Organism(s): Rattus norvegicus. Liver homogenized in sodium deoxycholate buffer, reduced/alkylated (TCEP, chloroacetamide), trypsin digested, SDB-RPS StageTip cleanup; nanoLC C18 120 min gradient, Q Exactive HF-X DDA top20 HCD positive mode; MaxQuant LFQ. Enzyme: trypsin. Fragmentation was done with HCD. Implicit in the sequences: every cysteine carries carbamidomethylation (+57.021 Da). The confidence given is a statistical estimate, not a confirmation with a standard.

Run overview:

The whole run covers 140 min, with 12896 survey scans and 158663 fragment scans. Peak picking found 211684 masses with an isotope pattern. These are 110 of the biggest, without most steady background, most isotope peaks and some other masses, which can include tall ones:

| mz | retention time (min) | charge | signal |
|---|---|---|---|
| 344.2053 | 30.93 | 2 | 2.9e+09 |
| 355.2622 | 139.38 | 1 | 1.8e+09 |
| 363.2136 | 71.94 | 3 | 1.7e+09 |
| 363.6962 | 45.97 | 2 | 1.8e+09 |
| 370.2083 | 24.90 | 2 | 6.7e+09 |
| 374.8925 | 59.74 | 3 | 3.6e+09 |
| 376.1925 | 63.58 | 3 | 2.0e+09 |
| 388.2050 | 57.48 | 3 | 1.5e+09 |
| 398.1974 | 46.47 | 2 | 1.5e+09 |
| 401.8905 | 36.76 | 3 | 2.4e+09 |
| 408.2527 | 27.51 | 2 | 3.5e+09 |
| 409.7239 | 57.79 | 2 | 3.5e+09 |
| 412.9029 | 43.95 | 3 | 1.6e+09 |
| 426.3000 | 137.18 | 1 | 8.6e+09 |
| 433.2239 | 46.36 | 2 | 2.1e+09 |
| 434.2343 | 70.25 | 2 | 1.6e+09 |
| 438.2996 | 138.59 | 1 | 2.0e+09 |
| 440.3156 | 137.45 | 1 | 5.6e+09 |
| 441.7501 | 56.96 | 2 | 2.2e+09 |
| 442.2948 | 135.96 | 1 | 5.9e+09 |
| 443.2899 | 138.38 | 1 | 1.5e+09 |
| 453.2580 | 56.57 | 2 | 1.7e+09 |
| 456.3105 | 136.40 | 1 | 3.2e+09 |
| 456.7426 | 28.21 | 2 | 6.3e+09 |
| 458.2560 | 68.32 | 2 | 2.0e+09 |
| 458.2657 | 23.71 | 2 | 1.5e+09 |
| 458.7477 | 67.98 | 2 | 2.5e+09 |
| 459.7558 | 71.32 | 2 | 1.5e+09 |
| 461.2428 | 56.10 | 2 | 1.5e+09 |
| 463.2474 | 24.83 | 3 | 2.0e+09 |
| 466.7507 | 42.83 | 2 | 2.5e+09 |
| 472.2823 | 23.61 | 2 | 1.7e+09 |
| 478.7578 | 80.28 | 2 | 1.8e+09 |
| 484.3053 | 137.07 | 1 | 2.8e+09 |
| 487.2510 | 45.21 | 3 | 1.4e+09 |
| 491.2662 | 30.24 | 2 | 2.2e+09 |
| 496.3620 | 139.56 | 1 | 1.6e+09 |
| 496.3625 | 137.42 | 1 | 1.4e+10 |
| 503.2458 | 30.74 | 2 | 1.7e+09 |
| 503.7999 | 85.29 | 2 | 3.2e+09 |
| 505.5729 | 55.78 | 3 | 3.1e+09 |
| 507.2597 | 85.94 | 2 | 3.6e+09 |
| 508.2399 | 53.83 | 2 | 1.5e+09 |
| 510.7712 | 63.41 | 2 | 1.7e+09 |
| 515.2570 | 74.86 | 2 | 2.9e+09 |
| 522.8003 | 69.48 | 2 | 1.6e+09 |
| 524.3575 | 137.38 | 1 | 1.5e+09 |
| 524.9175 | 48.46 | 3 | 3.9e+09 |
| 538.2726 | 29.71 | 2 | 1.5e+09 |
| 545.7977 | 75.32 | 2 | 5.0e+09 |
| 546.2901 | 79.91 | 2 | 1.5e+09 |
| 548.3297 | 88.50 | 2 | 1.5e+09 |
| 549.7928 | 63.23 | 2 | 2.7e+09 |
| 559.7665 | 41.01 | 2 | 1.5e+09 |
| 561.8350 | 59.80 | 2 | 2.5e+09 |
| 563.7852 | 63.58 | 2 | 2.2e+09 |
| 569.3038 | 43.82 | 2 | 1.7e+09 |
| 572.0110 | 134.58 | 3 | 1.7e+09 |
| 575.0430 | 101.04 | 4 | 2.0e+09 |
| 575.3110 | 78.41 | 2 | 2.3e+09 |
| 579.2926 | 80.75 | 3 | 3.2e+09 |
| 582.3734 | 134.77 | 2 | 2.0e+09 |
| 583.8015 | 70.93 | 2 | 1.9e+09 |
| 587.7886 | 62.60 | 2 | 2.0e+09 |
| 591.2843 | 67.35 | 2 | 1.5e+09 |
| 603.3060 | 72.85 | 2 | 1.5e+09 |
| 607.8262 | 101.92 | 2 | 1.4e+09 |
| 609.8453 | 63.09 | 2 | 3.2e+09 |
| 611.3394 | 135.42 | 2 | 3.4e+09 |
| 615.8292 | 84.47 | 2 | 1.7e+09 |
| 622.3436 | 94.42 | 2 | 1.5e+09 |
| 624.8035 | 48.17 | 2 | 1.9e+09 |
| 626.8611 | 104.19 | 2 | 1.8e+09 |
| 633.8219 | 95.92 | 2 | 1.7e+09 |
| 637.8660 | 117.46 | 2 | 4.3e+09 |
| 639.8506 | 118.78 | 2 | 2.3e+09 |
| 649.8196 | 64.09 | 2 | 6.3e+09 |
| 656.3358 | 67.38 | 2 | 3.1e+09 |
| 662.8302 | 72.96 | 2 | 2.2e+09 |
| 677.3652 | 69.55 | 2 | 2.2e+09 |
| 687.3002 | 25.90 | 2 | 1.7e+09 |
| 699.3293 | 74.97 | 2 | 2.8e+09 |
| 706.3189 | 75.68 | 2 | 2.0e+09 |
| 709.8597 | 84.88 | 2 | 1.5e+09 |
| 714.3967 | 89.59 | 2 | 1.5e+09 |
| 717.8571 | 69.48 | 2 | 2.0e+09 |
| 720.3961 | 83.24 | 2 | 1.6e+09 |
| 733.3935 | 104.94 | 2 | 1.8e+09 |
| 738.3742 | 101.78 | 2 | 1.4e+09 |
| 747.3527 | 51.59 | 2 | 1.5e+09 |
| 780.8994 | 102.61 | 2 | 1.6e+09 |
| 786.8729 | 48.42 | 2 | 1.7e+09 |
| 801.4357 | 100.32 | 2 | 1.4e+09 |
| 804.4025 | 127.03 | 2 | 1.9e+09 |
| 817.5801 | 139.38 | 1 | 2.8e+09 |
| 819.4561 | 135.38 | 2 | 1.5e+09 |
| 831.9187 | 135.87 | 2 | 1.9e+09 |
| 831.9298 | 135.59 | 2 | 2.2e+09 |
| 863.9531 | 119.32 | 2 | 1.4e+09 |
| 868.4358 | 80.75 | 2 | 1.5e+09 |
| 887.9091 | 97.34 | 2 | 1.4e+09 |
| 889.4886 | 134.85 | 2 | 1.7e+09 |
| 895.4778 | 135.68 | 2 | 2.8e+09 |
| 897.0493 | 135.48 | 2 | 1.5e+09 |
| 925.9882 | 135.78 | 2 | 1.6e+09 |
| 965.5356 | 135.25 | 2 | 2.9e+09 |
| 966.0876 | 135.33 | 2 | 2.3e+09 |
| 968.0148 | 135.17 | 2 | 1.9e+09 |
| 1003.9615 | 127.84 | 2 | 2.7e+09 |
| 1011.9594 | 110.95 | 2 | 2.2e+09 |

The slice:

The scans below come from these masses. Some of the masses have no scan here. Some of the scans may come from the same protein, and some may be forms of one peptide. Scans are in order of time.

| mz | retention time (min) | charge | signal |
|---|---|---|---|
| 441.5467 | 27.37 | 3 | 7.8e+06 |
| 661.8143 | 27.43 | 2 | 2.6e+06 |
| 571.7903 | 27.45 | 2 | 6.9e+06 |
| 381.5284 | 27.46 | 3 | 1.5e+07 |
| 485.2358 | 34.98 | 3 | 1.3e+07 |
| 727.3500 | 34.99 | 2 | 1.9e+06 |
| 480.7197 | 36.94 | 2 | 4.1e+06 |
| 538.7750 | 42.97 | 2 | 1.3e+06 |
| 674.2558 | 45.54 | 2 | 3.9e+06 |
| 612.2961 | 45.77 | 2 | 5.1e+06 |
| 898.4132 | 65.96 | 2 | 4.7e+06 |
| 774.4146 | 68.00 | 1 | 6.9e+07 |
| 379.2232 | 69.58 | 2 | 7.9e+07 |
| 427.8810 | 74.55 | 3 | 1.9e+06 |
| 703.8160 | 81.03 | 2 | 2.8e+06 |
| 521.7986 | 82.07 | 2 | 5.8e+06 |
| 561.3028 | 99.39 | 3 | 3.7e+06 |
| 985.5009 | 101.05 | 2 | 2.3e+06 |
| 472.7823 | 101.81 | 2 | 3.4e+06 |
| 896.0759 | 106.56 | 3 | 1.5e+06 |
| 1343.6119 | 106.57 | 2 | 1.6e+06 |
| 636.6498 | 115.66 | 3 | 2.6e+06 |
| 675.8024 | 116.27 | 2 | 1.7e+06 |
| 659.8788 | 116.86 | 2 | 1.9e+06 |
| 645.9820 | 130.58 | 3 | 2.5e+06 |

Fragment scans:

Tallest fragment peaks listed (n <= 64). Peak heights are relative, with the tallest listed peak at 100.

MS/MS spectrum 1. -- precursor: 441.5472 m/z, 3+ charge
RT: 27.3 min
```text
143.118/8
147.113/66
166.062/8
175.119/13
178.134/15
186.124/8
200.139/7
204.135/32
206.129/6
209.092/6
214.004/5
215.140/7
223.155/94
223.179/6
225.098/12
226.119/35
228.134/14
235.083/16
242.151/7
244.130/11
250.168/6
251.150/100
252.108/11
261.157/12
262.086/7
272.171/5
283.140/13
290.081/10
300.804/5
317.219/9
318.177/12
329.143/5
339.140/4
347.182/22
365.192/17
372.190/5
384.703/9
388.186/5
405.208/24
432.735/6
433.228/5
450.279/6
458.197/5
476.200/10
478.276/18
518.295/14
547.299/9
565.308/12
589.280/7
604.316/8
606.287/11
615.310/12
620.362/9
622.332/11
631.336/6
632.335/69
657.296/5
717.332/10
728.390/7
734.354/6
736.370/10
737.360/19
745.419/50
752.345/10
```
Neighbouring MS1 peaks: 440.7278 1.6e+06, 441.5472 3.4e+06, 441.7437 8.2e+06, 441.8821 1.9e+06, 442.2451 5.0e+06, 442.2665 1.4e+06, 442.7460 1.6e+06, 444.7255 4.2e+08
ID: NHSHLQCEIGK (99%)
From: PML nuclear body scaffold (Pml, F1M589)
Annotation:
```text
143.118/8 = n/a
147.113/66 = y_1
166.062/8 = n/a
175.119/13 = n/a
178.134/15 = n/a
186.124/8 = y_2-H2O
200.139/7 = n/a
204.135/32 = y_2
206.129/6 = n/a
209.092/6 = n/a
214.004/5 = n/a
215.140/7 = n/a
223.155/94 = n/a
223.179/6 = n/a
225.098/12 = n/a
226.119/35 = n/a
228.134/14 = n/a
235.083/16 = b_2-NH3
242.151/7 = n/a
244.130/11 = n/a
250.168/6 = n/a
251.150/100 = n/a
252.108/11 = b_2
261.157/12 = n/a
262.086/7 = n/a
272.171/5 = n/a
283.140/13 = n/a
290.081/10 = n/a
300.804/5 = n/a
317.219/9 = y_3
318.177/12 = n/a
329.143/5 = n/a
339.140/4 = b_3
347.182/22 = n/a
365.192/17 = n/a
372.190/5 = n/a
384.703/9 = n/a
388.186/5 = n/a
405.208/24 = n/a
432.735/6 = n/a
433.228/5 = n/a
450.279/6 = n/a
458.197/5 = b_4-H2O
476.200/10 = b_4
478.276/18 = n/a
518.295/14 = n/a
547.299/9 = n/a
565.308/12 = n/a
589.280/7 = b_5
604.316/8 = n/a
606.287/11 = y_5
615.310/12 = n/a
620.362/9 = n/a
622.332/11 = n/a
631.336/6 = n/a
632.335/69 = n/a
657.296/5 = n/a
717.332/10 = b_6
728.390/7 = n/a
734.354/6 = y_6
736.370/10 = n/a
737.360/19 = n/a
745.419/50 = n/a
752.345/10 = n/a
```
Probably mixed in: HLNLSGNK/2 at m/z 441.74, with b_2 251.150, y_2 261.157, y_3 318.177, b_3 365.192, y_4 405.208, b_4 478.276, y_5 518.295, b_5 565.308, b_6 622.332, y_6 632.335, b_7 736.370, y_7 745.419

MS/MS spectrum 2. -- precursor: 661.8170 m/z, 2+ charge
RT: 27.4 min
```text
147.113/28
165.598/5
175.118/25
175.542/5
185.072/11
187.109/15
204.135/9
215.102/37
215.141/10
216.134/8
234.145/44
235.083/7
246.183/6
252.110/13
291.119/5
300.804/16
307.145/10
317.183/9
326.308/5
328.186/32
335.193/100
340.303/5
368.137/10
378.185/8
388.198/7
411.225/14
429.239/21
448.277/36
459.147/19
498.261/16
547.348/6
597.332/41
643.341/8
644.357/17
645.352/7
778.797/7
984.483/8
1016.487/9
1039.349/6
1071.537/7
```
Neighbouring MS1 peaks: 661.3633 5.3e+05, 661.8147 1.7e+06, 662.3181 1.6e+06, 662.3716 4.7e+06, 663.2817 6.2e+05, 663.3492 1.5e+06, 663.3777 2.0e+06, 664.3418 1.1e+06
Same neutral mass as scan 1, at another charge and at about the same time. Recurring here: that scan's b_2, y_1 and y_2.
ID: NHSHLQCEIGK (90%)
From: PML nuclear body scaffold (Pml, F1M589)
Annotation:
```text
147.113/28 = y_1
165.598/5 = n/a
175.118/25 = n/a
175.542/5 = n/a
185.072/11 = n/a
187.109/15 = y_2-NH3
204.135/9 = y_2
215.102/37 = n/a
215.141/10 = n/a
216.134/8 = n/a
234.145/44 = n/a
235.083/7 = b_2-NH3
246.183/6 = n/a
252.110/13 = b_2
291.119/5 = n/a
300.804/16 = n/a
307.145/10 = n/a
317.183/9 = n/a
326.308/5 = n/a
328.186/32 = n/a
335.193/100 = n/a
340.303/5 = n/a
368.137/10 = n/a
378.185/8 = n/a
388.198/7 = n/a
411.225/14 = n/a
429.239/21 = y_4-NH3
448.277/36 = n/a
459.147/19 = n/a
498.261/16 = n/a
547.348/6 = n/a
597.332/41 = n/a
643.341/8 = n/a
644.357/17 = n/a
645.352/7 = n/a
778.797/7 = n/a
984.483/8 = n/a
1016.487/9 = n/a
1039.349/6 = n/a
1071.537/7 = y_9
```

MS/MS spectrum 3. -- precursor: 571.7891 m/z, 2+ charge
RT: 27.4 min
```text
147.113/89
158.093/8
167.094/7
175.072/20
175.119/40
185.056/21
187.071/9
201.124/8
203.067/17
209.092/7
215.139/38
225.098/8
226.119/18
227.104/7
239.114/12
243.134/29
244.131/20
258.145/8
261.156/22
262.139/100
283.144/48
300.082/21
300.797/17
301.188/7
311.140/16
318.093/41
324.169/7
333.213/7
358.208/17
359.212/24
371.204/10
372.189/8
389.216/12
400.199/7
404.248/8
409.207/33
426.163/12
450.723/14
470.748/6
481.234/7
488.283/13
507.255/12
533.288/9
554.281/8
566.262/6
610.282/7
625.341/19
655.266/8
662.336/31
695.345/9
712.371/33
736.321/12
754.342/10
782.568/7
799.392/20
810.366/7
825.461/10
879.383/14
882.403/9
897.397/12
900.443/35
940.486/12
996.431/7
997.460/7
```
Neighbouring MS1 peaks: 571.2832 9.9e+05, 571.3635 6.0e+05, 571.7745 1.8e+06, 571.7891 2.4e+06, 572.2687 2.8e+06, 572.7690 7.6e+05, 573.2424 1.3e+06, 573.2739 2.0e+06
ID: LETHEEASVK (99%)
From: Hexokinase-4 (Gck, P17712)
Annotation:
```text
147.113/89 = y_1
158.093/8 = n/a
167.094/7 = n/a
175.072/20 = n/a
175.119/40 = n/a
185.056/21 = n/a
187.071/9 = n/a
201.124/8 = n/a
203.067/17 = n/a
209.092/7 = n/a
215.139/38 = a_2
225.098/8 = n/a
226.119/18 = n/a
227.104/7 = n/a
239.114/12 = n/a
243.134/29 = b_2
244.131/20 = n/a
258.145/8 = y_5-H2O(2+)
261.156/22 = n/a
262.139/100 = n/a
283.144/48 = n/a
300.082/21 = n/a
300.797/17 = n/a
301.188/7 = n/a
311.140/16 = n/a
318.093/41 = n/a
324.169/7 = n/a
333.213/7 = y_3
358.208/17 = n/a
359.212/24 = n/a
371.204/10 = n/a
372.189/8 = n/a
389.216/12 = n/a
400.199/7 = y_7(2+)
404.248/8 = y_4
409.207/33 = n/a
426.163/12 = n/a
450.723/14 = y_8(2+)
470.748/6 = n/a
481.234/7 = b_4
488.283/13 = n/a
507.255/12 = n/a
533.288/9 = y_5
554.281/8 = n/a
566.262/6 = n/a
610.282/7 = b_5
625.341/19 = n/a
655.266/8 = n/a
662.336/31 = y_6
695.345/9 = n/a
712.371/33 = n/a
736.321/12 = n/a
754.342/10 = n/a
782.568/7 = n/a
799.392/20 = y_7
810.366/7 = b_7
825.461/10 = n/a
879.383/14 = b_8-H2O
882.403/9 = n/a
897.397/12 = b_8
900.443/35 = y_8
940.486/12 = n/a
996.431/7 = n/a
997.460/7 = n/a
```

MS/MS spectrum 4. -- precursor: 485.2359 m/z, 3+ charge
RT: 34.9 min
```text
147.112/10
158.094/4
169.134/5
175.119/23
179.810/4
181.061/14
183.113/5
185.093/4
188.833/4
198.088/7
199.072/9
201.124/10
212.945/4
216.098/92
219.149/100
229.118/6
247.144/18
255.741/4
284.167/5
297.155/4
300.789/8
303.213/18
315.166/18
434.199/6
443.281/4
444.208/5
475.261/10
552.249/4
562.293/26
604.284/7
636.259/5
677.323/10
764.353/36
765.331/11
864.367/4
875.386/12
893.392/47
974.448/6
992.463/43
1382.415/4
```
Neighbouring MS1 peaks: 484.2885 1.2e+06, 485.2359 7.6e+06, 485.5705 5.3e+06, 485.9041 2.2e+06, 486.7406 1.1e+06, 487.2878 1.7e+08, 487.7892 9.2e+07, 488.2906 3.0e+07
ID: FVSQVESDSGDRK (99%)
From: Hexokinase-4 (Gck, P17712)
Annotation:
```text
147.112/10 = y_1
158.094/4 = n/a
169.134/5 = n/a
175.119/23 = n/a
179.810/4 = n/a
181.061/14 = n/a
183.113/5 = n/a
185.093/4 = n/a
188.833/4 = n/a
198.088/7 = int. SQ-H2O
199.072/9 = n/a
201.124/10 = int. VE-CO
212.945/4 = n/a
216.098/92 = int. SQ
219.149/100 = a_2
229.118/6 = int. VE
247.144/18 = b_2
255.741/4 = n/a
284.167/5 = n/a
297.155/4 = int. VSQ-H2O
300.789/8 = n/a
303.213/18 = y_2
315.166/18 = int. VSQ
434.199/6 = n/a
443.281/4 = n/a
444.208/5 = int. SQVE
475.261/10 = y_4
552.249/4 = y_10-NH3(2+)
562.293/26 = y_5
604.284/7 = y_11(2+)
636.259/5 = n/a
677.323/10 = y_6
764.353/36 = y_7
765.331/11 = n/a
864.367/4 = n/a
875.386/12 = n/a
893.392/47 = y_8
974.448/6 = y_9-H2O
992.463/43 = y_9
1382.415/4 = n/a
```

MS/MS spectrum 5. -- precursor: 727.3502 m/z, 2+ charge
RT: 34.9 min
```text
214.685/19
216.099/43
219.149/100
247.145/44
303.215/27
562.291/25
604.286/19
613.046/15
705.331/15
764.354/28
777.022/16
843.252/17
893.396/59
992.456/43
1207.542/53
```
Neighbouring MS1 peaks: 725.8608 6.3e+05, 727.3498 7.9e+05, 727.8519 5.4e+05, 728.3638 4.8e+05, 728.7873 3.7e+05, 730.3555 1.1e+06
The same neutral mass as scan 4, in a different charge state and at about the same time. Shared peaks include that scan's b_2, y_2, y_5, y_7, y_8, y_9 and y_11(2+).
ID: FVSQVESDSGDRK (99%)
From: Hexokinase-4 (Gck, P17712)
Annotation:
```text
214.685/19 = n/a
216.099/43 = int. SQ
219.149/100 = a_2
247.145/44 = b_2
303.215/27 = y_2
562.291/25 = y_5
604.286/19 = y_11(2+)
613.046/15 = n/a
705.331/15 = n/a
764.354/28 = y_7
777.022/16 = n/a
843.252/17 = n/a
893.396/59 = y_8
992.456/43 = y_9
1207.542/53 = y_11
```

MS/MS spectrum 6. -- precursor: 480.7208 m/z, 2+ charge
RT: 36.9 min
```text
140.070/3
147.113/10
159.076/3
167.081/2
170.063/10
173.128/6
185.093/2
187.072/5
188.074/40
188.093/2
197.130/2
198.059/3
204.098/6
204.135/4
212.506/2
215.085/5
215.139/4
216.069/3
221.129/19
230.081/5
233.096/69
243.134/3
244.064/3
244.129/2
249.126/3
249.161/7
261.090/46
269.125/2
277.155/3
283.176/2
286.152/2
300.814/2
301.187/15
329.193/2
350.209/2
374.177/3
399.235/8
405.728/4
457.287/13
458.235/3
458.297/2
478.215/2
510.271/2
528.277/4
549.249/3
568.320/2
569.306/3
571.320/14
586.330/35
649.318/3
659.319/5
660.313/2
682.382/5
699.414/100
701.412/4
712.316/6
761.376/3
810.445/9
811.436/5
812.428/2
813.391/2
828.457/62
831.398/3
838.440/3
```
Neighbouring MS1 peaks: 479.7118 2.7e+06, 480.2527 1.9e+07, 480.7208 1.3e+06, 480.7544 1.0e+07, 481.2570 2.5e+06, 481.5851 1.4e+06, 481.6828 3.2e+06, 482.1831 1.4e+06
ID: unassigned
Some peaks fit a peptide that may have been co-isolated: MELERPGK/2 at m/z 480.25, with y_1 147.113, y_2 204.135, b_2 261.090, y_3 301.187, b_3 374.177, y_4 457.287, y_5 586.330, b_5 659.319, y_6 699.414, b_7 813.391, y_7 828.457

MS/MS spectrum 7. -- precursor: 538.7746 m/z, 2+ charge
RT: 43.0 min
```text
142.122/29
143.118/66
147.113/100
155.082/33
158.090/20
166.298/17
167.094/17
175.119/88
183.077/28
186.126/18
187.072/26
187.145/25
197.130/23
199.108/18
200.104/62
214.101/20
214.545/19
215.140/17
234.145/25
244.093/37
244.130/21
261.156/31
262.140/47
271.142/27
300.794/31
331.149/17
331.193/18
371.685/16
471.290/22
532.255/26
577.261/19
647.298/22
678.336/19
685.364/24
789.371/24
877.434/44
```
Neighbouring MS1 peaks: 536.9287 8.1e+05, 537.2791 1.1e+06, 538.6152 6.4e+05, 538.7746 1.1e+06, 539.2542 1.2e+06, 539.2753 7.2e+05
ID: AQAQAMELSK (98%)
From: PML nuclear body scaffold (Pml, F1M589)
Annotation:
```text
142.122/29 = n/a
143.118/66 = n/a
147.113/100 = y_1
155.082/33 = n/a
158.090/20 = n/a
166.298/17 = n/a
167.094/17 = n/a
175.119/88 = n/a
183.077/28 = b_2-NH3
186.126/18 = n/a
187.072/26 = n/a
187.145/25 = n/a
197.130/23 = n/a
199.108/18 = n/a
200.104/62 = b_2
214.101/20 = n/a
214.545/19 = n/a
215.140/17 = n/a
234.145/25 = y_2
244.093/37 = n/a
244.130/21 = n/a
261.156/31 = n/a
262.140/47 = n/a
271.142/27 = b_3
300.794/31 = n/a
331.149/17 = n/a
331.193/18 = n/a
371.685/16 = n/a
471.290/22 = n/a
532.255/26 = n/a
577.261/19 = n/a
647.298/22 = n/a
678.336/19 = y_6
685.364/24 = n/a
789.371/24 = y_7-NH3
877.434/44 = y_8
```

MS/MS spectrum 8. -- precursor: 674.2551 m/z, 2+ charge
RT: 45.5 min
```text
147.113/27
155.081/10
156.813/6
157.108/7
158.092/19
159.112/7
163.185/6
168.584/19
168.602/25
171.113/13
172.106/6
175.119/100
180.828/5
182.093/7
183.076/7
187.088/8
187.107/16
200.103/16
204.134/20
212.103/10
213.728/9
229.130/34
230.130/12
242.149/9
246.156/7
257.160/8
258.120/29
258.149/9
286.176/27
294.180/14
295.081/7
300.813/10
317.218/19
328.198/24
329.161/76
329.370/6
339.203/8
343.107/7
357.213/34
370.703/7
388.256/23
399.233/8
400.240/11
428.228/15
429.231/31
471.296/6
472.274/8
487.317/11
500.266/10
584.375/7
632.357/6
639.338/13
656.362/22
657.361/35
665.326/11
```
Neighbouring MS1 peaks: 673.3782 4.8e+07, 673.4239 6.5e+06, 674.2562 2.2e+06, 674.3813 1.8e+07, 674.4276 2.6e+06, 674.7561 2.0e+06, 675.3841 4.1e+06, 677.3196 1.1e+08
ID: unassigned

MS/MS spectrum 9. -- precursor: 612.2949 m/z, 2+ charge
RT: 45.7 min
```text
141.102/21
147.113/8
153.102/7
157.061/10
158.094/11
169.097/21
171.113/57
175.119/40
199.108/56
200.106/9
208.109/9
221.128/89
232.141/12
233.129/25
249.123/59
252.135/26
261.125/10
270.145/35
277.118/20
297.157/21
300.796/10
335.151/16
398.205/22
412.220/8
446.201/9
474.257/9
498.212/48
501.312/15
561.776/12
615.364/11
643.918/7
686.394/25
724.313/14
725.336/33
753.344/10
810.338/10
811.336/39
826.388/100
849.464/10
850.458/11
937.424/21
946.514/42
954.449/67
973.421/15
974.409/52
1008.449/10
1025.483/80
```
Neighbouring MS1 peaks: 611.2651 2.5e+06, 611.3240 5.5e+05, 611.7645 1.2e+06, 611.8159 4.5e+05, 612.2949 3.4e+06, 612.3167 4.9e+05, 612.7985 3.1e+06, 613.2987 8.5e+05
ID: TPAQTNIYCR (99%)
From: PML nuclear body scaffold (Pml, F1M589)
Annotation:
```text
141.102/21 = int. PA-CO
147.113/8 = n/a
153.102/7 = n/a
157.061/10 = n/a
158.094/11 = y_1-NH3
169.097/21 = int. PA
171.113/57 = a_2
175.119/40 = y_1
199.108/56 = b_2
200.106/9 = n/a
208.109/9 = n/a
221.128/89 = n/a
232.141/12 = n/a
233.129/25 = n/a
249.123/59 = n/a
252.135/26 = b_3-H2O
261.125/10 = n/a
270.145/35 = b_3
277.118/20 = n/a
297.157/21 = int. PAQ
300.796/10 = n/a
335.151/16 = y_2
398.205/22 = b_4
412.220/8 = n/a
446.201/9 = n/a
474.257/9 = n/a
498.212/48 = y_3
501.312/15 = n/a
561.776/12 = y_9(2+)
615.364/11 = n/a
643.918/7 = n/a
686.394/25 = n/a
724.313/14 = n/a
725.336/33 = y_5
753.344/10 = n/a
810.338/10 = n/a
811.336/39 = n/a
826.388/100 = y_6
849.464/10 = n/a
850.458/11 = n/a
937.424/21 = y_7-NH3
946.514/42 = n/a
954.449/67 = y_7
973.421/15 = n/a
974.409/52 = n/a
1008.449/10 = y_8-NH3
1025.483/80 = y_8
```

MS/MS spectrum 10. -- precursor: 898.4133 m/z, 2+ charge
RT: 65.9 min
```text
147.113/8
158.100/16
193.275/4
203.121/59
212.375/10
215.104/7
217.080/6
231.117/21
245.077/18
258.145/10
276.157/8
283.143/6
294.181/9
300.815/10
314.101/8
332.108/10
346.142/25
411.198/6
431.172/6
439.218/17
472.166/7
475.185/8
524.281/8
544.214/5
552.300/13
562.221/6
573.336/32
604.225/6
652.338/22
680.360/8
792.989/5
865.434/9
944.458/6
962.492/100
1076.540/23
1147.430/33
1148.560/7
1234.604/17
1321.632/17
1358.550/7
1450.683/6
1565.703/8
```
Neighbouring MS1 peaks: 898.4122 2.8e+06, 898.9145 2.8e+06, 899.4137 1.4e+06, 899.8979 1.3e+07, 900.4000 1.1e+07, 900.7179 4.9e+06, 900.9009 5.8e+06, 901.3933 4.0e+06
ID: MVDESSANPGQQLYEK (99%)
From: Hexokinase-4 (Gck, P17712)
Annotation:
```text
147.113/8 = y_1
158.100/16 = n/a
193.275/4 = n/a
203.121/59 = a_2
212.375/10 = n/a
215.104/7 = int. VD
217.080/6 = int. ES
231.117/21 = b_2
245.077/18 = int. DE
258.145/10 = y_2-H2O
276.157/8 = y_2
283.143/6 = n/a
294.181/9 = n/a
300.815/10 = n/a
314.101/8 = int. DES-H2O
332.108/10 = int. DES
346.142/25 = b_3
411.198/6 = int. PGQQ
431.172/6 = n/a
439.218/17 = y_3
472.166/7 = n/a
475.185/8 = b_4
524.281/8 = int. PGQQL
544.214/5 = b_5-H2O
552.300/13 = y_4
562.221/6 = b_5
573.336/32 = n/a
604.225/6 = n/a
652.338/22 = n/a
680.360/8 = y_5
792.989/5 = n/a
865.434/9 = y_7
944.458/6 = n/a
962.492/100 = y_8
1076.540/23 = y_9
1147.430/33 = n/a
1148.560/7 = n/a
1234.604/17 = y_11
1321.632/17 = y_12
1358.550/7 = n/a
1450.683/6 = y_13
1565.703/8 = y_14
```

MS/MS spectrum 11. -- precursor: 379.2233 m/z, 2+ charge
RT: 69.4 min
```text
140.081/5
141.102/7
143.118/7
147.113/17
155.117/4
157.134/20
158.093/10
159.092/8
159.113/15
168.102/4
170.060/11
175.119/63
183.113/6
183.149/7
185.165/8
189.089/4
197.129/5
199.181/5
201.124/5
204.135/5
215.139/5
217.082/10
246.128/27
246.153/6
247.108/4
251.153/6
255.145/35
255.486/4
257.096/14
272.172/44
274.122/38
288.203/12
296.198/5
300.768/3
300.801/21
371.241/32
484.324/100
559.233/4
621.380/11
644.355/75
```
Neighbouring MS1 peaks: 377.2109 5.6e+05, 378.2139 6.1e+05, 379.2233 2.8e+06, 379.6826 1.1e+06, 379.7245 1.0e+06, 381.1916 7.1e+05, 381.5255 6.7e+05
ID: no peptide assigned

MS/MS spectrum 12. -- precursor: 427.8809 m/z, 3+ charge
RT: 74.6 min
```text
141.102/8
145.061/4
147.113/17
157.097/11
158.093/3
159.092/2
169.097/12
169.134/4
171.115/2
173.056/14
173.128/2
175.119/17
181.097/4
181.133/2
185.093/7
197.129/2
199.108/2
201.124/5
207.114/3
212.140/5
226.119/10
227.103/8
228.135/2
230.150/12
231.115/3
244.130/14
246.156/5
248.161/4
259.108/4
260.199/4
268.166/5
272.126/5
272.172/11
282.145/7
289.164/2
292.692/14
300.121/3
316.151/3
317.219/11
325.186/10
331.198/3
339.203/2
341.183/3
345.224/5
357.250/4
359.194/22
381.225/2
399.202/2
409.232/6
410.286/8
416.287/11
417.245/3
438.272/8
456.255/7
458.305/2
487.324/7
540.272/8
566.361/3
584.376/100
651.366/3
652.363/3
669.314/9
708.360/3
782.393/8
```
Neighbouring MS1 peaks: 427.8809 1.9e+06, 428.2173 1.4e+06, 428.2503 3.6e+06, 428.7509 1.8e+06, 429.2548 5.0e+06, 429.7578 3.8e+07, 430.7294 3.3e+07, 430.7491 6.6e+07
ID: SPSDILEMHPR (99%)
From: Selenoprotein I (Selenoi, B4F7D7)
Annotation:
```text
141.102/8 = n/a
145.061/4 = n/a
147.113/17 = n/a
157.097/11 = a_2
158.093/3 = y_1-NH3
159.092/2 = n/a
169.097/12 = n/a
169.134/4 = n/a
171.115/2 = n/a
173.056/14 = n/a
173.128/2 = n/a
175.119/17 = y_1
181.097/4 = n/a
181.133/2 = n/a
185.093/7 = b_2
197.129/2 = n/a
199.108/2 = n/a
201.124/5 = n/a
207.114/3 = n/a
212.140/5 = n/a
226.119/10 = n/a
227.103/8 = n/a
228.135/2 = n/a
230.150/12 = n/a
231.115/3 = n/a
244.130/14 = a_3
246.156/5 = n/a
248.161/4 = n/a
259.108/4 = n/a
260.199/4 = n/a
268.166/5 = n/a
272.126/5 = b_3
272.172/11 = y_2
282.145/7 = n/a
289.164/2 = n/a
292.692/14 = n/a
300.121/3 = n/a
316.151/3 = n/a
317.219/11 = n/a
325.186/10 = n/a
331.198/3 = n/a
339.203/2 = n/a
341.183/3 = n/a
345.224/5 = n/a
357.250/4 = n/a
359.194/22 = n/a
381.225/2 = n/a
399.202/2 = n/a
409.232/6 = y_3
410.286/8 = n/a
416.287/11 = n/a
417.245/3 = n/a
438.272/8 = n/a
456.255/7 = n/a
458.305/2 = n/a
487.324/7 = n/a
540.272/8 = y_4
566.361/3 = n/a
584.376/100 = n/a
651.366/3 = n/a
652.363/3 = n/a
669.314/9 = y_5
708.360/3 = n/a
782.393/8 = y_6
```

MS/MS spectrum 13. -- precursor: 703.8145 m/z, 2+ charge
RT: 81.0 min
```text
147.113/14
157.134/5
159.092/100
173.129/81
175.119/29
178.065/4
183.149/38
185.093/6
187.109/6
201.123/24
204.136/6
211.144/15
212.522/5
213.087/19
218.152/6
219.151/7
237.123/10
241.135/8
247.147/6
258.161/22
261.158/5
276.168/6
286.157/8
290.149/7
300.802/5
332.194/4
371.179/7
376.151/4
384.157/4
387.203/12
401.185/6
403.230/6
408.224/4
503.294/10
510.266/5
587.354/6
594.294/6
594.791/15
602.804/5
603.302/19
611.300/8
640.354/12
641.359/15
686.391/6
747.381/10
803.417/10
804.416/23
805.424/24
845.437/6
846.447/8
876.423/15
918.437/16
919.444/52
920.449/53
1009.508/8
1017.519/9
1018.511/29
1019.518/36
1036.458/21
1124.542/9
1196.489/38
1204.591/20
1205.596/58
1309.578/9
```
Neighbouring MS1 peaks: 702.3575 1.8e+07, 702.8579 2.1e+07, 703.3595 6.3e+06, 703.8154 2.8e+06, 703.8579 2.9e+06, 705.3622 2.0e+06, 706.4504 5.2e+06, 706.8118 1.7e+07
ID: PLCCECALLDR (99%)
From: PML nuclear body scaffold (Pml, F1M589)
Annotation:
```text
147.113/14 = n/a
157.134/5 = n/a
159.092/100 = n/a
173.129/81 = n/a
175.119/29 = y_1
178.065/4 = n/a
183.149/38 = a_2
185.093/6 = n/a
187.109/6 = n/a
201.123/24 = n/a
204.136/6 = n/a
211.144/15 = b_2
212.522/5 = n/a
213.087/19 = n/a
218.152/6 = n/a
219.151/7 = n/a
237.123/10 = n/a
241.135/8 = n/a
247.147/6 = n/a
258.161/22 = n/a
261.158/5 = n/a
276.168/6 = n/a
286.157/8 = n/a
290.149/7 = y_2
300.802/5 = n/a
332.194/4 = n/a
371.179/7 = b_3
376.151/4 = n/a
384.157/4 = n/a
387.203/12 = n/a
401.185/6 = n/a
403.230/6 = y_3
408.224/4 = n/a
503.294/10 = n/a
510.266/5 = n/a
587.354/6 = y_5
594.294/6 = n/a
594.791/15 = n/a
602.804/5 = n/a
603.302/19 = n/a
611.300/8 = n/a
640.354/12 = n/a
641.359/15 = n/a
686.391/6 = n/a
747.381/10 = y_6
803.417/10 = n/a
804.416/23 = n/a
805.424/24 = n/a
845.437/6 = n/a
846.447/8 = n/a
876.423/15 = y_7
918.437/16 = n/a
919.444/52 = n/a
920.449/53 = n/a
1009.508/8 = n/a
1017.519/9 = n/a
1018.511/29 = n/a
1019.518/36 = n/a
1036.458/21 = y_8
1124.542/9 = n/a
1196.489/38 = y_9
1204.591/20 = n/a
1205.596/58 = n/a
1309.578/9 = y_10
```

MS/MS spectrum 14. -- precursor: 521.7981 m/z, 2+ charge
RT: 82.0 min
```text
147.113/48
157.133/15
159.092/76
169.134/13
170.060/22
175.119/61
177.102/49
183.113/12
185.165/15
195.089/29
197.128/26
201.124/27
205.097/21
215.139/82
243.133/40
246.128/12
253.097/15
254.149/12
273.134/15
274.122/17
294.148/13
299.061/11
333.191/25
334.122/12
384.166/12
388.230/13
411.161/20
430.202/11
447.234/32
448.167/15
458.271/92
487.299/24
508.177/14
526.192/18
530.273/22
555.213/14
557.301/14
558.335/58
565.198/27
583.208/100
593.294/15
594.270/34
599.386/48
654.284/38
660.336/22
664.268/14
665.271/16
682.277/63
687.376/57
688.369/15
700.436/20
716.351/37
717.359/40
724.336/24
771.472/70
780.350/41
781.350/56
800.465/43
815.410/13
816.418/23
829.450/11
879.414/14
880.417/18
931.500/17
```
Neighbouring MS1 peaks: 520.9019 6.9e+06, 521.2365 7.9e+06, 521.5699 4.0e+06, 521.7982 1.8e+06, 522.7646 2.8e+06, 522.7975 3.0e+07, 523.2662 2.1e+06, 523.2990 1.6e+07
ID: ELLEAVNVR (99%)
From: PML nuclear body scaffold (Pml, F1M589)
Annotation:
```text
147.113/48 = n/a
157.133/15 = n/a
159.092/76 = n/a
169.134/13 = n/a
170.060/22 = n/a
175.119/61 = y_1
177.102/49 = n/a
183.113/12 = n/a
185.165/15 = n/a
195.089/29 = n/a
197.128/26 = n/a
201.124/27 = n/a
205.097/21 = n/a
215.139/82 = a_2
243.133/40 = b_2
246.128/12 = n/a
253.097/15 = n/a
254.149/12 = n/a
273.134/15 = n/a
274.122/17 = n/a
294.148/13 = n/a
299.061/11 = n/a
333.191/25 = n/a
334.122/12 = n/a
384.166/12 = n/a
388.230/13 = y_3
411.161/20 = n/a
430.202/11 = n/a
447.234/32 = n/a
448.167/15 = n/a
458.271/92 = n/a
487.299/24 = y_4
508.177/14 = n/a
526.192/18 = n/a
530.273/22 = n/a
555.213/14 = n/a
557.301/14 = n/a
558.335/58 = y_5
565.198/27 = n/a
583.208/100 = n/a
593.294/15 = n/a
594.270/34 = n/a
599.386/48 = n/a
654.284/38 = n/a
660.336/22 = n/a
664.268/14 = n/a
665.271/16 = n/a
682.277/63 = n/a
687.376/57 = y_6
688.369/15 = n/a
700.436/20 = n/a
716.351/37 = n/a
717.359/40 = n/a
724.336/24 = n/a
771.472/70 = n/a
780.350/41 = n/a
781.350/56 = n/a
800.465/43 = y_7
815.410/13 = n/a
816.418/23 = n/a
829.450/11 = n/a
879.414/14 = n/a
880.417/18 = n/a
931.500/17 = n/a
```
Probably mixed in: HGTDDGVVWM(+15.99)NWK/3 at m/z 520.90, with y_1 147.113, b_2 195.089, y_2 333.191, b_4 411.161, y_3 447.234, b_5 526.192, b_6 583.208, y_4 594.270, b_7 682.277, y_5 780.350, b_8 781.350, y_6 879.414

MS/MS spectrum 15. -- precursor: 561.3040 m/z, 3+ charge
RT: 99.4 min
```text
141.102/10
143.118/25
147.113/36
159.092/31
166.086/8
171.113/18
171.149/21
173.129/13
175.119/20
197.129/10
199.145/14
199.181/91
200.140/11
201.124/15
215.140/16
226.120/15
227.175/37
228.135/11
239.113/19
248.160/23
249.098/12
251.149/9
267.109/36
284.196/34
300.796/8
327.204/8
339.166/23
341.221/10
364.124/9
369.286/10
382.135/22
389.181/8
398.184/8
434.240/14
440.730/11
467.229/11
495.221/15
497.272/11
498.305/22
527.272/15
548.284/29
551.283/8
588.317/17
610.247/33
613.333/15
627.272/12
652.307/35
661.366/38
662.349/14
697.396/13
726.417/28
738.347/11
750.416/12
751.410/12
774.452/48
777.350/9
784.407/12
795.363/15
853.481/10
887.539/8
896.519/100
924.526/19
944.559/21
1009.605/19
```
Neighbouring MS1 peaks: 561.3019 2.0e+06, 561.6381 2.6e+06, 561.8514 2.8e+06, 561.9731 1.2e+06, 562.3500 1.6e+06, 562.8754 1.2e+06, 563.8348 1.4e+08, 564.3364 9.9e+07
ID: HEDLDKGILLNWTK (99%)
From: Hexokinase-4 (Gck, P17712)
Annotation:
```text
141.102/10 = n/a
143.118/25 = n/a
147.113/36 = y_1
159.092/31 = Imm-W
166.086/8 = n/a
171.113/18 = n/a
171.149/21 = n/a
173.129/13 = n/a
175.119/20 = n/a
197.129/10 = n/a
199.145/14 = n/a
199.181/91 = n/a
200.140/11 = n/a
201.124/15 = n/a
215.140/16 = n/a
226.120/15 = n/a
227.175/37 = n/a
228.135/11 = n/a
239.113/19 = a_2
248.160/23 = y_2
249.098/12 = b_2-H2O
251.149/9 = n/a
267.109/36 = b_2
284.196/34 = n/a
300.796/8 = n/a
327.204/8 = n/a
339.166/23 = n/a
341.221/10 = int. LLN
364.124/9 = b_3-H2O
369.286/10 = n/a
382.135/22 = b_3
389.181/8 = b_7-H2O(2+)
398.184/8 = b_7(2+)
434.240/14 = y_3
440.730/11 = n/a
467.229/11 = a_4
495.221/15 = b_4
497.272/11 = n/a
498.305/22 = n/a
527.272/15 = n/a
548.284/29 = y_4
551.283/8 = n/a
588.317/17 = n/a
610.247/33 = b_5
613.333/15 = n/a
627.272/12 = n/a
652.307/35 = n/a
661.366/38 = y_5
662.349/14 = n/a
697.396/13 = n/a
726.417/28 = n/a
738.347/11 = b_6
750.416/12 = n/a
751.410/12 = n/a
774.452/48 = y_6
777.350/9 = b_7-H2O
784.407/12 = n/a
795.363/15 = b_7
853.481/10 = n/a
887.539/8 = y_7
896.519/100 = n/a
924.526/19 = n/a
944.559/21 = y_8
1009.605/19 = n/a
```
Probably mixed in: ILGLLDTHLK/2 at m/z 561.85, with b_2 227.175, b_3 284.196, y_4 498.305, y_5 613.333, y_6 726.417, y_8 896.519, y_9 1009.605

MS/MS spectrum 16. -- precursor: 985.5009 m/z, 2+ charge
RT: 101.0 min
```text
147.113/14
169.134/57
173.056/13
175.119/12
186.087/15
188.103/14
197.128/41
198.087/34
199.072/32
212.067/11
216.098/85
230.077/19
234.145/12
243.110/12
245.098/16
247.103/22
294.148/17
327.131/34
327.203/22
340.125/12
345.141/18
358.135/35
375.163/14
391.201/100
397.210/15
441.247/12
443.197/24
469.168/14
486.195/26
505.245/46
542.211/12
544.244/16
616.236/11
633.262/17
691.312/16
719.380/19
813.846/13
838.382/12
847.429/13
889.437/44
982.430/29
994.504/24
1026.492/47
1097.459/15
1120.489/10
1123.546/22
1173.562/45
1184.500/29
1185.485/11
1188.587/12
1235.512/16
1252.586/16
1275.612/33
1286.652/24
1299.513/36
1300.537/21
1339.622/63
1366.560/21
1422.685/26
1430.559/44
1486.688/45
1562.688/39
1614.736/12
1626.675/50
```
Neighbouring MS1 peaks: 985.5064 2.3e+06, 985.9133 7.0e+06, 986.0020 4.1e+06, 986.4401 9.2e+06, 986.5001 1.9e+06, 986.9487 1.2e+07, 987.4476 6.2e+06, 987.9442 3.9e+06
ID: LVDENLLFHGEASEQLR (90%)
From: Hexokinase-4 (Gck, P17712)
Annotation:
```text
147.113/14 = n/a
169.134/57 = n/a
173.056/13 = n/a
175.119/12 = y_1
186.087/15 = n/a
188.103/14 = n/a
197.128/41 = n/a
198.087/34 = n/a
199.072/32 = n/a
212.067/11 = n/a
216.098/85 = n/a
230.077/19 = n/a
234.145/12 = n/a
243.110/12 = n/a
245.098/16 = n/a
247.103/22 = n/a
294.148/17 = n/a
327.131/34 = n/a
327.203/22 = n/a
340.125/12 = n/a
345.141/18 = n/a
358.135/35 = n/a
375.163/14 = n/a
391.201/100 = n/a
397.210/15 = n/a
441.247/12 = n/a
443.197/24 = n/a
469.168/14 = n/a
486.195/26 = n/a
505.245/46 = y_9-NH3(2+)
542.211/12 = n/a
544.244/16 = n/a
616.236/11 = n/a
633.262/17 = n/a
691.312/16 = n/a
719.380/19 = n/a
813.846/13 = n/a
838.382/12 = n/a
847.429/13 = n/a
889.437/44 = y_8
982.430/29 = n/a
994.504/24 = n/a
1026.492/47 = y_9
1097.459/15 = n/a
1120.489/10 = n/a
1123.546/22 = n/a
1173.562/45 = y_10
1184.500/29 = n/a
1185.485/11 = n/a
1188.587/12 = n/a
1235.512/16 = n/a
1252.586/16 = n/a
1275.612/33 = n/a
1286.652/24 = y_11
1299.513/36 = n/a
1300.537/21 = n/a
1339.622/63 = n/a
1366.560/21 = n/a
1422.685/26 = n/a
1430.559/44 = n/a
1486.688/45 = n/a
1562.688/39 = n/a
1614.736/12 = n/a
1626.675/50 = n/a
```
Probably mixed in: DGGQQFSEEFQTLNPM(+15.99)K/2 at m/z 986.44, with y_1 147.113, b_2 173.056, b_3 230.077, y_2 294.148, b_4 358.135, y_3 391.201, b_5 486.195, b_6 633.262, y_6 719.380, y_7 847.429, y_8 994.504, y_9 1123.546, y_10 1252.586, y_11 1339.622, y_12 1486.688

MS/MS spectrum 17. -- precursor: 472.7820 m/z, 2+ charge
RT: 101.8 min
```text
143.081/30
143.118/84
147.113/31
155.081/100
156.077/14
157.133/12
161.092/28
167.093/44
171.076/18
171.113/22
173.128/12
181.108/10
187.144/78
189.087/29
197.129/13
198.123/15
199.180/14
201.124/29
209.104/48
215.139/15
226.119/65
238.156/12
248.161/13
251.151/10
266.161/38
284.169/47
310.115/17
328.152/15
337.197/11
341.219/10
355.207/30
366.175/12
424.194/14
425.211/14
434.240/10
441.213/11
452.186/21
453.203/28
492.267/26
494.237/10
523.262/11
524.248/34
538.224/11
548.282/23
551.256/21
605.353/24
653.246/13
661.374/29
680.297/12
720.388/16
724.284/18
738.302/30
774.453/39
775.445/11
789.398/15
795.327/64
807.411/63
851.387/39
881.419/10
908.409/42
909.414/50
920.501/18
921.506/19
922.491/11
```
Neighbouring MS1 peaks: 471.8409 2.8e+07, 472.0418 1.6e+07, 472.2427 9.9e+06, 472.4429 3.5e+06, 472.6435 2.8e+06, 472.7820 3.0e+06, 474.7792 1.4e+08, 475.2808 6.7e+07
Against scan 15, the neutral mass is about 737.34 Da lighter. Recurring here: scan 15's y_1, y_2, y_3, y_4, y_5 and y_6.
ID: GILLNWTK (90%)
From: Hexokinase-4 (Gck, P17712) (or a close relative)
Annotation:
```text
143.081/30 = n/a
143.118/84 = a_2
147.113/31 = y_1
155.081/100 = n/a
156.077/14 = n/a
157.133/12 = n/a
161.092/28 = n/a
167.093/44 = n/a
171.076/18 = n/a
171.113/22 = b_2
173.128/12 = n/a
181.108/10 = n/a
187.144/78 = n/a
189.087/29 = n/a
197.129/13 = n/a
198.123/15 = n/a
199.180/14 = n/a
201.124/29 = n/a
209.104/48 = n/a
215.139/15 = n/a
226.119/65 = n/a
238.156/12 = n/a
248.161/13 = y_2
251.151/10 = n/a
266.161/38 = n/a
284.169/47 = n/a
310.115/17 = n/a
328.152/15 = n/a
337.197/11 = n/a
341.219/10 = n/a
355.207/30 = n/a
366.175/12 = n/a
424.194/14 = n/a
425.211/14 = n/a
434.240/10 = y_3
441.213/11 = n/a
452.186/21 = n/a
453.203/28 = n/a
492.267/26 = n/a
494.237/10 = n/a
523.262/11 = n/a
524.248/34 = n/a
538.224/11 = n/a
548.282/23 = y_4
551.256/21 = n/a
605.353/24 = n/a
653.246/13 = n/a
661.374/29 = y_5
680.297/12 = n/a
720.388/16 = n/a
724.284/18 = n/a
738.302/30 = n/a
774.453/39 = y_6
775.445/11 = n/a
789.398/15 = n/a
795.327/64 = n/a
807.411/63 = n/a
851.387/39 = n/a
881.419/10 = n/a
908.409/42 = n/a
909.414/50 = n/a
920.501/18 = n/a
921.506/19 = n/a
922.491/11 = n/a
```

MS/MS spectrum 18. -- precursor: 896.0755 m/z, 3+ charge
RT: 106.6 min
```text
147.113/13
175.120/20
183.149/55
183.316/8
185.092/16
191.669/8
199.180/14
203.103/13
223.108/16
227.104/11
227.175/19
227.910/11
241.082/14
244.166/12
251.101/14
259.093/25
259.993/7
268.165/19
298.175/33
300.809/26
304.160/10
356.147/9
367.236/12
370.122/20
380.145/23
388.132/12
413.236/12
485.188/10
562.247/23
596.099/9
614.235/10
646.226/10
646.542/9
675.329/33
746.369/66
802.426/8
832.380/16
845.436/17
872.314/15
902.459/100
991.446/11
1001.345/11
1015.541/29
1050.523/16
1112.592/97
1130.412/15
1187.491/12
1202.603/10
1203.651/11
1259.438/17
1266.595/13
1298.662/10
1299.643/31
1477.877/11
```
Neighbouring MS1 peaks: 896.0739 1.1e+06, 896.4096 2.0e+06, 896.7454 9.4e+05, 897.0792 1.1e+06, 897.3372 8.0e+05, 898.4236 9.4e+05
ID: TTIPEEEEEEEEEPIGVAIEEER (99%)
From: a variant or close relative of Lamin-B1 (Lmnb1, P70615)
Annotation:
```text
147.113/13 = n/a
175.120/20 = y_1
183.149/55 = n/a
183.316/8 = n/a
185.092/16 = b_2-H2O
191.669/8 = n/a
199.180/14 = n/a
203.103/13 = b_2
223.108/16 = n/a
227.104/11 = int. PE
227.175/19 = n/a
227.910/11 = n/a
241.082/14 = int. EE-H2O
244.166/12 = n/a
251.101/14 = n/a
259.093/25 = int. EE
259.993/7 = n/a
268.165/19 = int. PIG
298.175/33 = b_3-H2O
300.809/26 = n/a
304.160/10 = y_2
356.147/9 = int. PEE
367.236/12 = int. PIGV
370.122/20 = int. EEE-H2O
380.145/23 = n/a
388.132/12 = int. EEE
413.236/12 = b_4
485.188/10 = int. PEEE
562.247/23 = y_4
596.099/9 = n/a
614.235/10 = n/a
646.226/10 = n/a
646.542/9 = n/a
675.329/33 = y_5
746.369/66 = y_6
802.426/8 = n/a
832.380/16 = n/a
845.436/17 = y_7
872.314/15 = n/a
902.459/100 = y_8
991.446/11 = n/a
1001.345/11 = n/a
1015.541/29 = y_9
1050.523/16 = n/a
1112.592/97 = y_10
1130.412/15 = n/a
1187.491/12 = b_10
1202.603/10 = n/a
1203.651/11 = n/a
1259.438/17 = n/a
1266.595/13 = n/a
1298.662/10 = n/a
1299.643/31 = n/a
1477.877/11 = n/a
```

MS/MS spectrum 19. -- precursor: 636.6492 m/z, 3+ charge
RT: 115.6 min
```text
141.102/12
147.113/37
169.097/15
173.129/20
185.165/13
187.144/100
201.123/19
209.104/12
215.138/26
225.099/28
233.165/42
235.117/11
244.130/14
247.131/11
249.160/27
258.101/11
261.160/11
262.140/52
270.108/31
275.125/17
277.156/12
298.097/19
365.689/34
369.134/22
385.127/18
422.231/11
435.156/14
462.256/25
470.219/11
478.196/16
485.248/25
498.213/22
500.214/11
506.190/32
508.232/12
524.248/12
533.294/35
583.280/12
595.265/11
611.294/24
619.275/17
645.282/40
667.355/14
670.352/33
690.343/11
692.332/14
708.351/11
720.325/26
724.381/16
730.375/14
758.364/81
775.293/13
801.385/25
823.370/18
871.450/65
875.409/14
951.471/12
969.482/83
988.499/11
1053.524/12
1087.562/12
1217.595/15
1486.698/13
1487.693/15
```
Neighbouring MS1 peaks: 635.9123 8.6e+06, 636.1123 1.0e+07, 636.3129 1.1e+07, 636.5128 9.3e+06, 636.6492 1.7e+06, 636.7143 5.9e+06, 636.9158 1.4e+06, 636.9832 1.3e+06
ID: LYASEQEVLDMHGFLR (90%)
From: PML nuclear body scaffold (Pml, F1M589)
Annotation:
```text
141.102/12 = n/a
147.113/37 = n/a
169.097/15 = n/a
173.129/20 = n/a
185.165/13 = n/a
187.144/100 = n/a
201.123/19 = n/a
209.104/12 = n/a
215.138/26 = n/a
225.099/28 = n/a
233.165/42 = n/a
235.117/11 = n/a
244.130/14 = n/a
247.131/11 = n/a
249.160/27 = a_2
258.101/11 = n/a
261.160/11 = n/a
262.140/52 = n/a
270.108/31 = n/a
275.125/17 = n/a
277.156/12 = b_2
298.097/19 = n/a
365.689/34 = n/a
369.134/22 = n/a
385.127/18 = n/a
422.231/11 = n/a
435.156/14 = n/a
462.256/25 = n/a
470.219/11 = n/a
478.196/16 = n/a
485.248/25 = n/a
498.213/22 = n/a
500.214/11 = n/a
506.190/32 = n/a
508.232/12 = n/a
524.248/12 = n/a
533.294/35 = n/a
583.280/12 = n/a
595.265/11 = n/a
611.294/24 = n/a
619.275/17 = n/a
645.282/40 = n/a
667.355/14 = n/a
670.352/33 = n/a
690.343/11 = n/a
692.332/14 = b_6
708.351/11 = n/a
720.325/26 = n/a
724.381/16 = n/a
730.375/14 = n/a
758.364/81 = n/a
775.293/13 = n/a
801.385/25 = n/a
823.370/18 = n/a
871.450/65 = n/a
875.409/14 = y_7
951.471/12 = n/a
969.482/83 = n/a
988.499/11 = y_8
1053.524/12 = n/a
1087.562/12 = y_9
1217.595/15 = n/a
1486.698/13 = n/a
1487.693/15 = n/a
```

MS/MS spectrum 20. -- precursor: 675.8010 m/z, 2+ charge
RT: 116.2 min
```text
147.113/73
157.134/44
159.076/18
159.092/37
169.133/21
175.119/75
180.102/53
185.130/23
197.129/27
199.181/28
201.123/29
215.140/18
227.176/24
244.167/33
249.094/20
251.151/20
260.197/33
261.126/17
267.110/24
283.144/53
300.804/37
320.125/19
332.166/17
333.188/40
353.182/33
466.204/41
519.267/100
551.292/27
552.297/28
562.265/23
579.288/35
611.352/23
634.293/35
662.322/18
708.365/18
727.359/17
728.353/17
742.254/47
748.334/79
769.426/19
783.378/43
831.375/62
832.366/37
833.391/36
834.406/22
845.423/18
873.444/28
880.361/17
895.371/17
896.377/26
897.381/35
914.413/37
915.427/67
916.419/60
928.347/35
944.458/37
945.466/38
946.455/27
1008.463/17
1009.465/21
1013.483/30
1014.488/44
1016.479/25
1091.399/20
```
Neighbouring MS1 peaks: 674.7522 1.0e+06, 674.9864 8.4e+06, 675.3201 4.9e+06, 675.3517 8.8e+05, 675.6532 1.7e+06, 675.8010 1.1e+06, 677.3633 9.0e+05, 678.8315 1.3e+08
ID: unassigned

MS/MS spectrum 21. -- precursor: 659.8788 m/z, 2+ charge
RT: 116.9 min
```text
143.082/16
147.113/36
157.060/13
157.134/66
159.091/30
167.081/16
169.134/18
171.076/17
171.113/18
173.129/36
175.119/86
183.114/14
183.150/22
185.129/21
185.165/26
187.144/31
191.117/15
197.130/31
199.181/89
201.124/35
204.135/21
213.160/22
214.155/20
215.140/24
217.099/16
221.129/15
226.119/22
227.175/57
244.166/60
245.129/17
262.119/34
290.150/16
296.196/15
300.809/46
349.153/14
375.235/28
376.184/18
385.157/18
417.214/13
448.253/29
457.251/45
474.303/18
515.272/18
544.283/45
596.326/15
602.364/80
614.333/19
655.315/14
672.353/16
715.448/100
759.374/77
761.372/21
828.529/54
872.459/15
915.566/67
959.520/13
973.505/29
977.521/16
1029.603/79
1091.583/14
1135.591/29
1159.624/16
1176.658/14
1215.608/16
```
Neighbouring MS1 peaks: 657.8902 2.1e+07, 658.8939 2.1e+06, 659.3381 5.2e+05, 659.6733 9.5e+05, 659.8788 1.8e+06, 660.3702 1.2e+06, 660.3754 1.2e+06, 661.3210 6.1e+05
ID: AAFNSLLQVTVR (99%)
From: Collagen alpha-5(VI) chain (Col6a5, A0A0G2JTX7)
Annotation:
```text
143.082/16 = b_2
147.113/36 = n/a
157.060/13 = n/a
157.134/66 = n/a
159.091/30 = n/a
167.081/16 = n/a
169.134/18 = n/a
171.076/17 = n/a
171.113/18 = n/a
173.129/36 = n/a
175.119/86 = y_1
183.114/14 = n/a
183.150/22 = n/a
185.129/21 = n/a
185.165/26 = n/a
187.144/31 = n/a
191.117/15 = n/a
197.130/31 = n/a
199.181/89 = n/a
201.124/35 = n/a
204.135/21 = n/a
213.160/22 = n/a
214.155/20 = n/a
215.140/24 = n/a
217.099/16 = n/a
221.129/15 = n/a
226.119/22 = n/a
227.175/57 = n/a
244.166/60 = n/a
245.129/17 = n/a
262.119/34 = n/a
290.150/16 = b_3
296.196/15 = n/a
300.809/46 = n/a
349.153/14 = int. FNS
375.235/28 = y_3
376.184/18 = n/a
385.157/18 = n/a
417.214/13 = n/a
448.253/29 = n/a
457.251/45 = n/a
474.303/18 = y_4
515.272/18 = n/a
544.283/45 = n/a
596.326/15 = n/a
602.364/80 = y_5
614.333/19 = n/a
655.315/14 = n/a
672.353/16 = n/a
715.448/100 = y_6
759.374/77 = n/a
761.372/21 = n/a
828.529/54 = y_7
872.459/15 = n/a
915.566/67 = y_8
959.520/13 = n/a
973.505/29 = n/a
977.521/16 = n/a
1029.603/79 = y_9
1091.583/14 = n/a
1135.591/29 = n/a
1159.624/16 = n/a
1176.658/14 = y_10
1215.608/16 = n/a
```

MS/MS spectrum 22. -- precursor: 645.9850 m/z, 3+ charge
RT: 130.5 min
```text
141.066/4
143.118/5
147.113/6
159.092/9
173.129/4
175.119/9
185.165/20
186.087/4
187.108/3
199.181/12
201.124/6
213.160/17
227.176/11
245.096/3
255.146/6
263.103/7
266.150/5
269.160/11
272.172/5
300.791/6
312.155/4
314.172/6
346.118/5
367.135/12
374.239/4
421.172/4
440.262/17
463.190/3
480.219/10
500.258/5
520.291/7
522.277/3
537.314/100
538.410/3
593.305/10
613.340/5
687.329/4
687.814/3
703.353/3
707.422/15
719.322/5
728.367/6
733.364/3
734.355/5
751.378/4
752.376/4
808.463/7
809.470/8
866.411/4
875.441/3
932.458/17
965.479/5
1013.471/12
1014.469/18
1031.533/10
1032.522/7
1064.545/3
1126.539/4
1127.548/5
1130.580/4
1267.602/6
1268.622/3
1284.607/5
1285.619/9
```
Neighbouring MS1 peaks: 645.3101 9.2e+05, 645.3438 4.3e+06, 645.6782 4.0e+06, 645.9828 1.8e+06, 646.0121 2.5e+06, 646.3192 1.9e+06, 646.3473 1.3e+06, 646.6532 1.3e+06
ID: ANCFVDVVVGFDISTHR (90%)
From: Collagen alpha-5(VI) chain (Col6a5, A0A0G2JTX7)
Annotation:
```text
141.066/4 = n/a
143.118/5 = n/a
147.113/6 = n/a
159.092/9 = n/a
173.129/4 = n/a
175.119/9 = y_1
185.165/20 = n/a
186.087/4 = b_2
187.108/3 = n/a
199.181/12 = n/a
201.124/6 = n/a
213.160/17 = n/a
227.176/11 = n/a
245.096/3 = n/a
255.146/6 = n/a
263.103/7 = n/a
266.150/5 = n/a
269.160/11 = n/a
272.172/5 = n/a
300.791/6 = n/a
312.155/4 = n/a
314.172/6 = n/a
346.118/5 = b_3
367.135/12 = n/a
374.239/4 = n/a
421.172/4 = n/a
440.262/17 = n/a
463.190/3 = n/a
480.219/10 = n/a
500.258/5 = y_4
520.291/7 = n/a
522.277/3 = n/a
537.314/100 = n/a
538.410/3 = n/a
593.305/10 = n/a
613.340/5 = y_5
687.329/4 = n/a
687.814/3 = n/a
703.353/3 = n/a
707.422/15 = n/a
719.322/5 = n/a
728.367/6 = y_6
733.364/3 = n/a
734.355/5 = n/a
751.378/4 = n/a
752.376/4 = n/a
808.463/7 = n/a
809.470/8 = n/a
866.411/4 = n/a
875.441/3 = y_7
932.458/17 = y_8
965.479/5 = n/a
1013.471/12 = n/a
1014.469/18 = n/a
1031.533/10 = y_9
1032.522/7 = n/a
1064.545/3 = n/a
1126.539/4 = n/a
1127.548/5 = n/a
1130.580/4 = n/a
1267.602/6 = n/a
1268.622/3 = n/a
1284.607/5 = n/a
1285.619/9 = n/a
```
Probably mixed in: DNHLLGTFDLTGIPPAPR/3 at m/z 645.34, with y_2 272.172, b_3 367.135, y_4 440.262, b_4 480.219, y_5 537.314, b_5 593.305, y_7 707.422, b_7 751.378, y_8 808.463, b_9 1013.471

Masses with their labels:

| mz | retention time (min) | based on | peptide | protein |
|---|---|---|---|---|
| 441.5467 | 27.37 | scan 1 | NHSHLQCEIGK | Pml |
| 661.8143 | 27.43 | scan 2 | NHSHLQCEIGK | Pml |
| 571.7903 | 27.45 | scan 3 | LETHEEASVK | Gck |
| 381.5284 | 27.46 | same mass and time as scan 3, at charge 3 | LETHEEASVK | Gck |
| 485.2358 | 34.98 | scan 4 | FVSQVESDSGDRK | Gck |
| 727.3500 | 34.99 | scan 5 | FVSQVESDSGDRK | Gck |
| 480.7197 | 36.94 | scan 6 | unknown | - |
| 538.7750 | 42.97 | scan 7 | AQAQAMELSK | Pml |
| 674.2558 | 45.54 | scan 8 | unknown | - |
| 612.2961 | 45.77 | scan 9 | TPAQTNIYCR | Pml |
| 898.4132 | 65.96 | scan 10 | MVDESSANPGQQLYEK | Gck |
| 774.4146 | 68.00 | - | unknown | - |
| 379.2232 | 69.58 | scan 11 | unknown | - |
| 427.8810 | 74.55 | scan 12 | SPSDILEMHPR | Selenoi |
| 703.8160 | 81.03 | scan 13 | PLCCECALLDR | Pml |
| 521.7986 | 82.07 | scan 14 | ELLEAVNVR | Pml |
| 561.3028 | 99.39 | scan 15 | HEDLDKGILLNWTK | Gck |
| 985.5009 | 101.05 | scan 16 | LVDENLLFHGEASEQLR | Gck |
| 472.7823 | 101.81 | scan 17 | GILLNWTK | Gck (or a close relative) |
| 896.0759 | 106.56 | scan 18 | TTIPEEEEEEEEEPIGVAIEEER | a variant or close relative of Lmnb1 |
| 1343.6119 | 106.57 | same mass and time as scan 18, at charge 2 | TTIPEEEEEEEEEPIGVAIEEER | a variant or close relative of Lmnb1 |
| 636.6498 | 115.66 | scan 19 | LYASEQEVLDMHGFLR | Pml |
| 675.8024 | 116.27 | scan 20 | unknown | - |
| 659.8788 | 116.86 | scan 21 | AAFNSLLQVTVR | Col6a5 |
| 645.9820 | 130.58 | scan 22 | ANCFVDVVVGFDISTHR | Col6a5 |

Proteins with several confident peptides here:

- Scans 1, 2, 7, 9, 13, 14 and 19: 6 peptides of PML nuclear body scaffold (Pml, F1M589). These scans cover residues 217-226, 231-252, 317-325, 359-374 and 481-490 of its 934 residues.
- Scans 3, 4, 5, 10, 15, 16 and 17: 6 peptides of Hexokinase-4 (Gck, P17712). These scans cover residues 47-56, 156-169, 276-291, 309-325 and 334-346 of its 465 residues. 1 of the peptides could also come from a close relative.
- Scans 21 and 22: 2 peptides of Collagen alpha-5(VI) chain (Col6a5, A0A0G2JTX7). These scans cover residues 1215-1231 and 1292-1303 of its 2635 residues.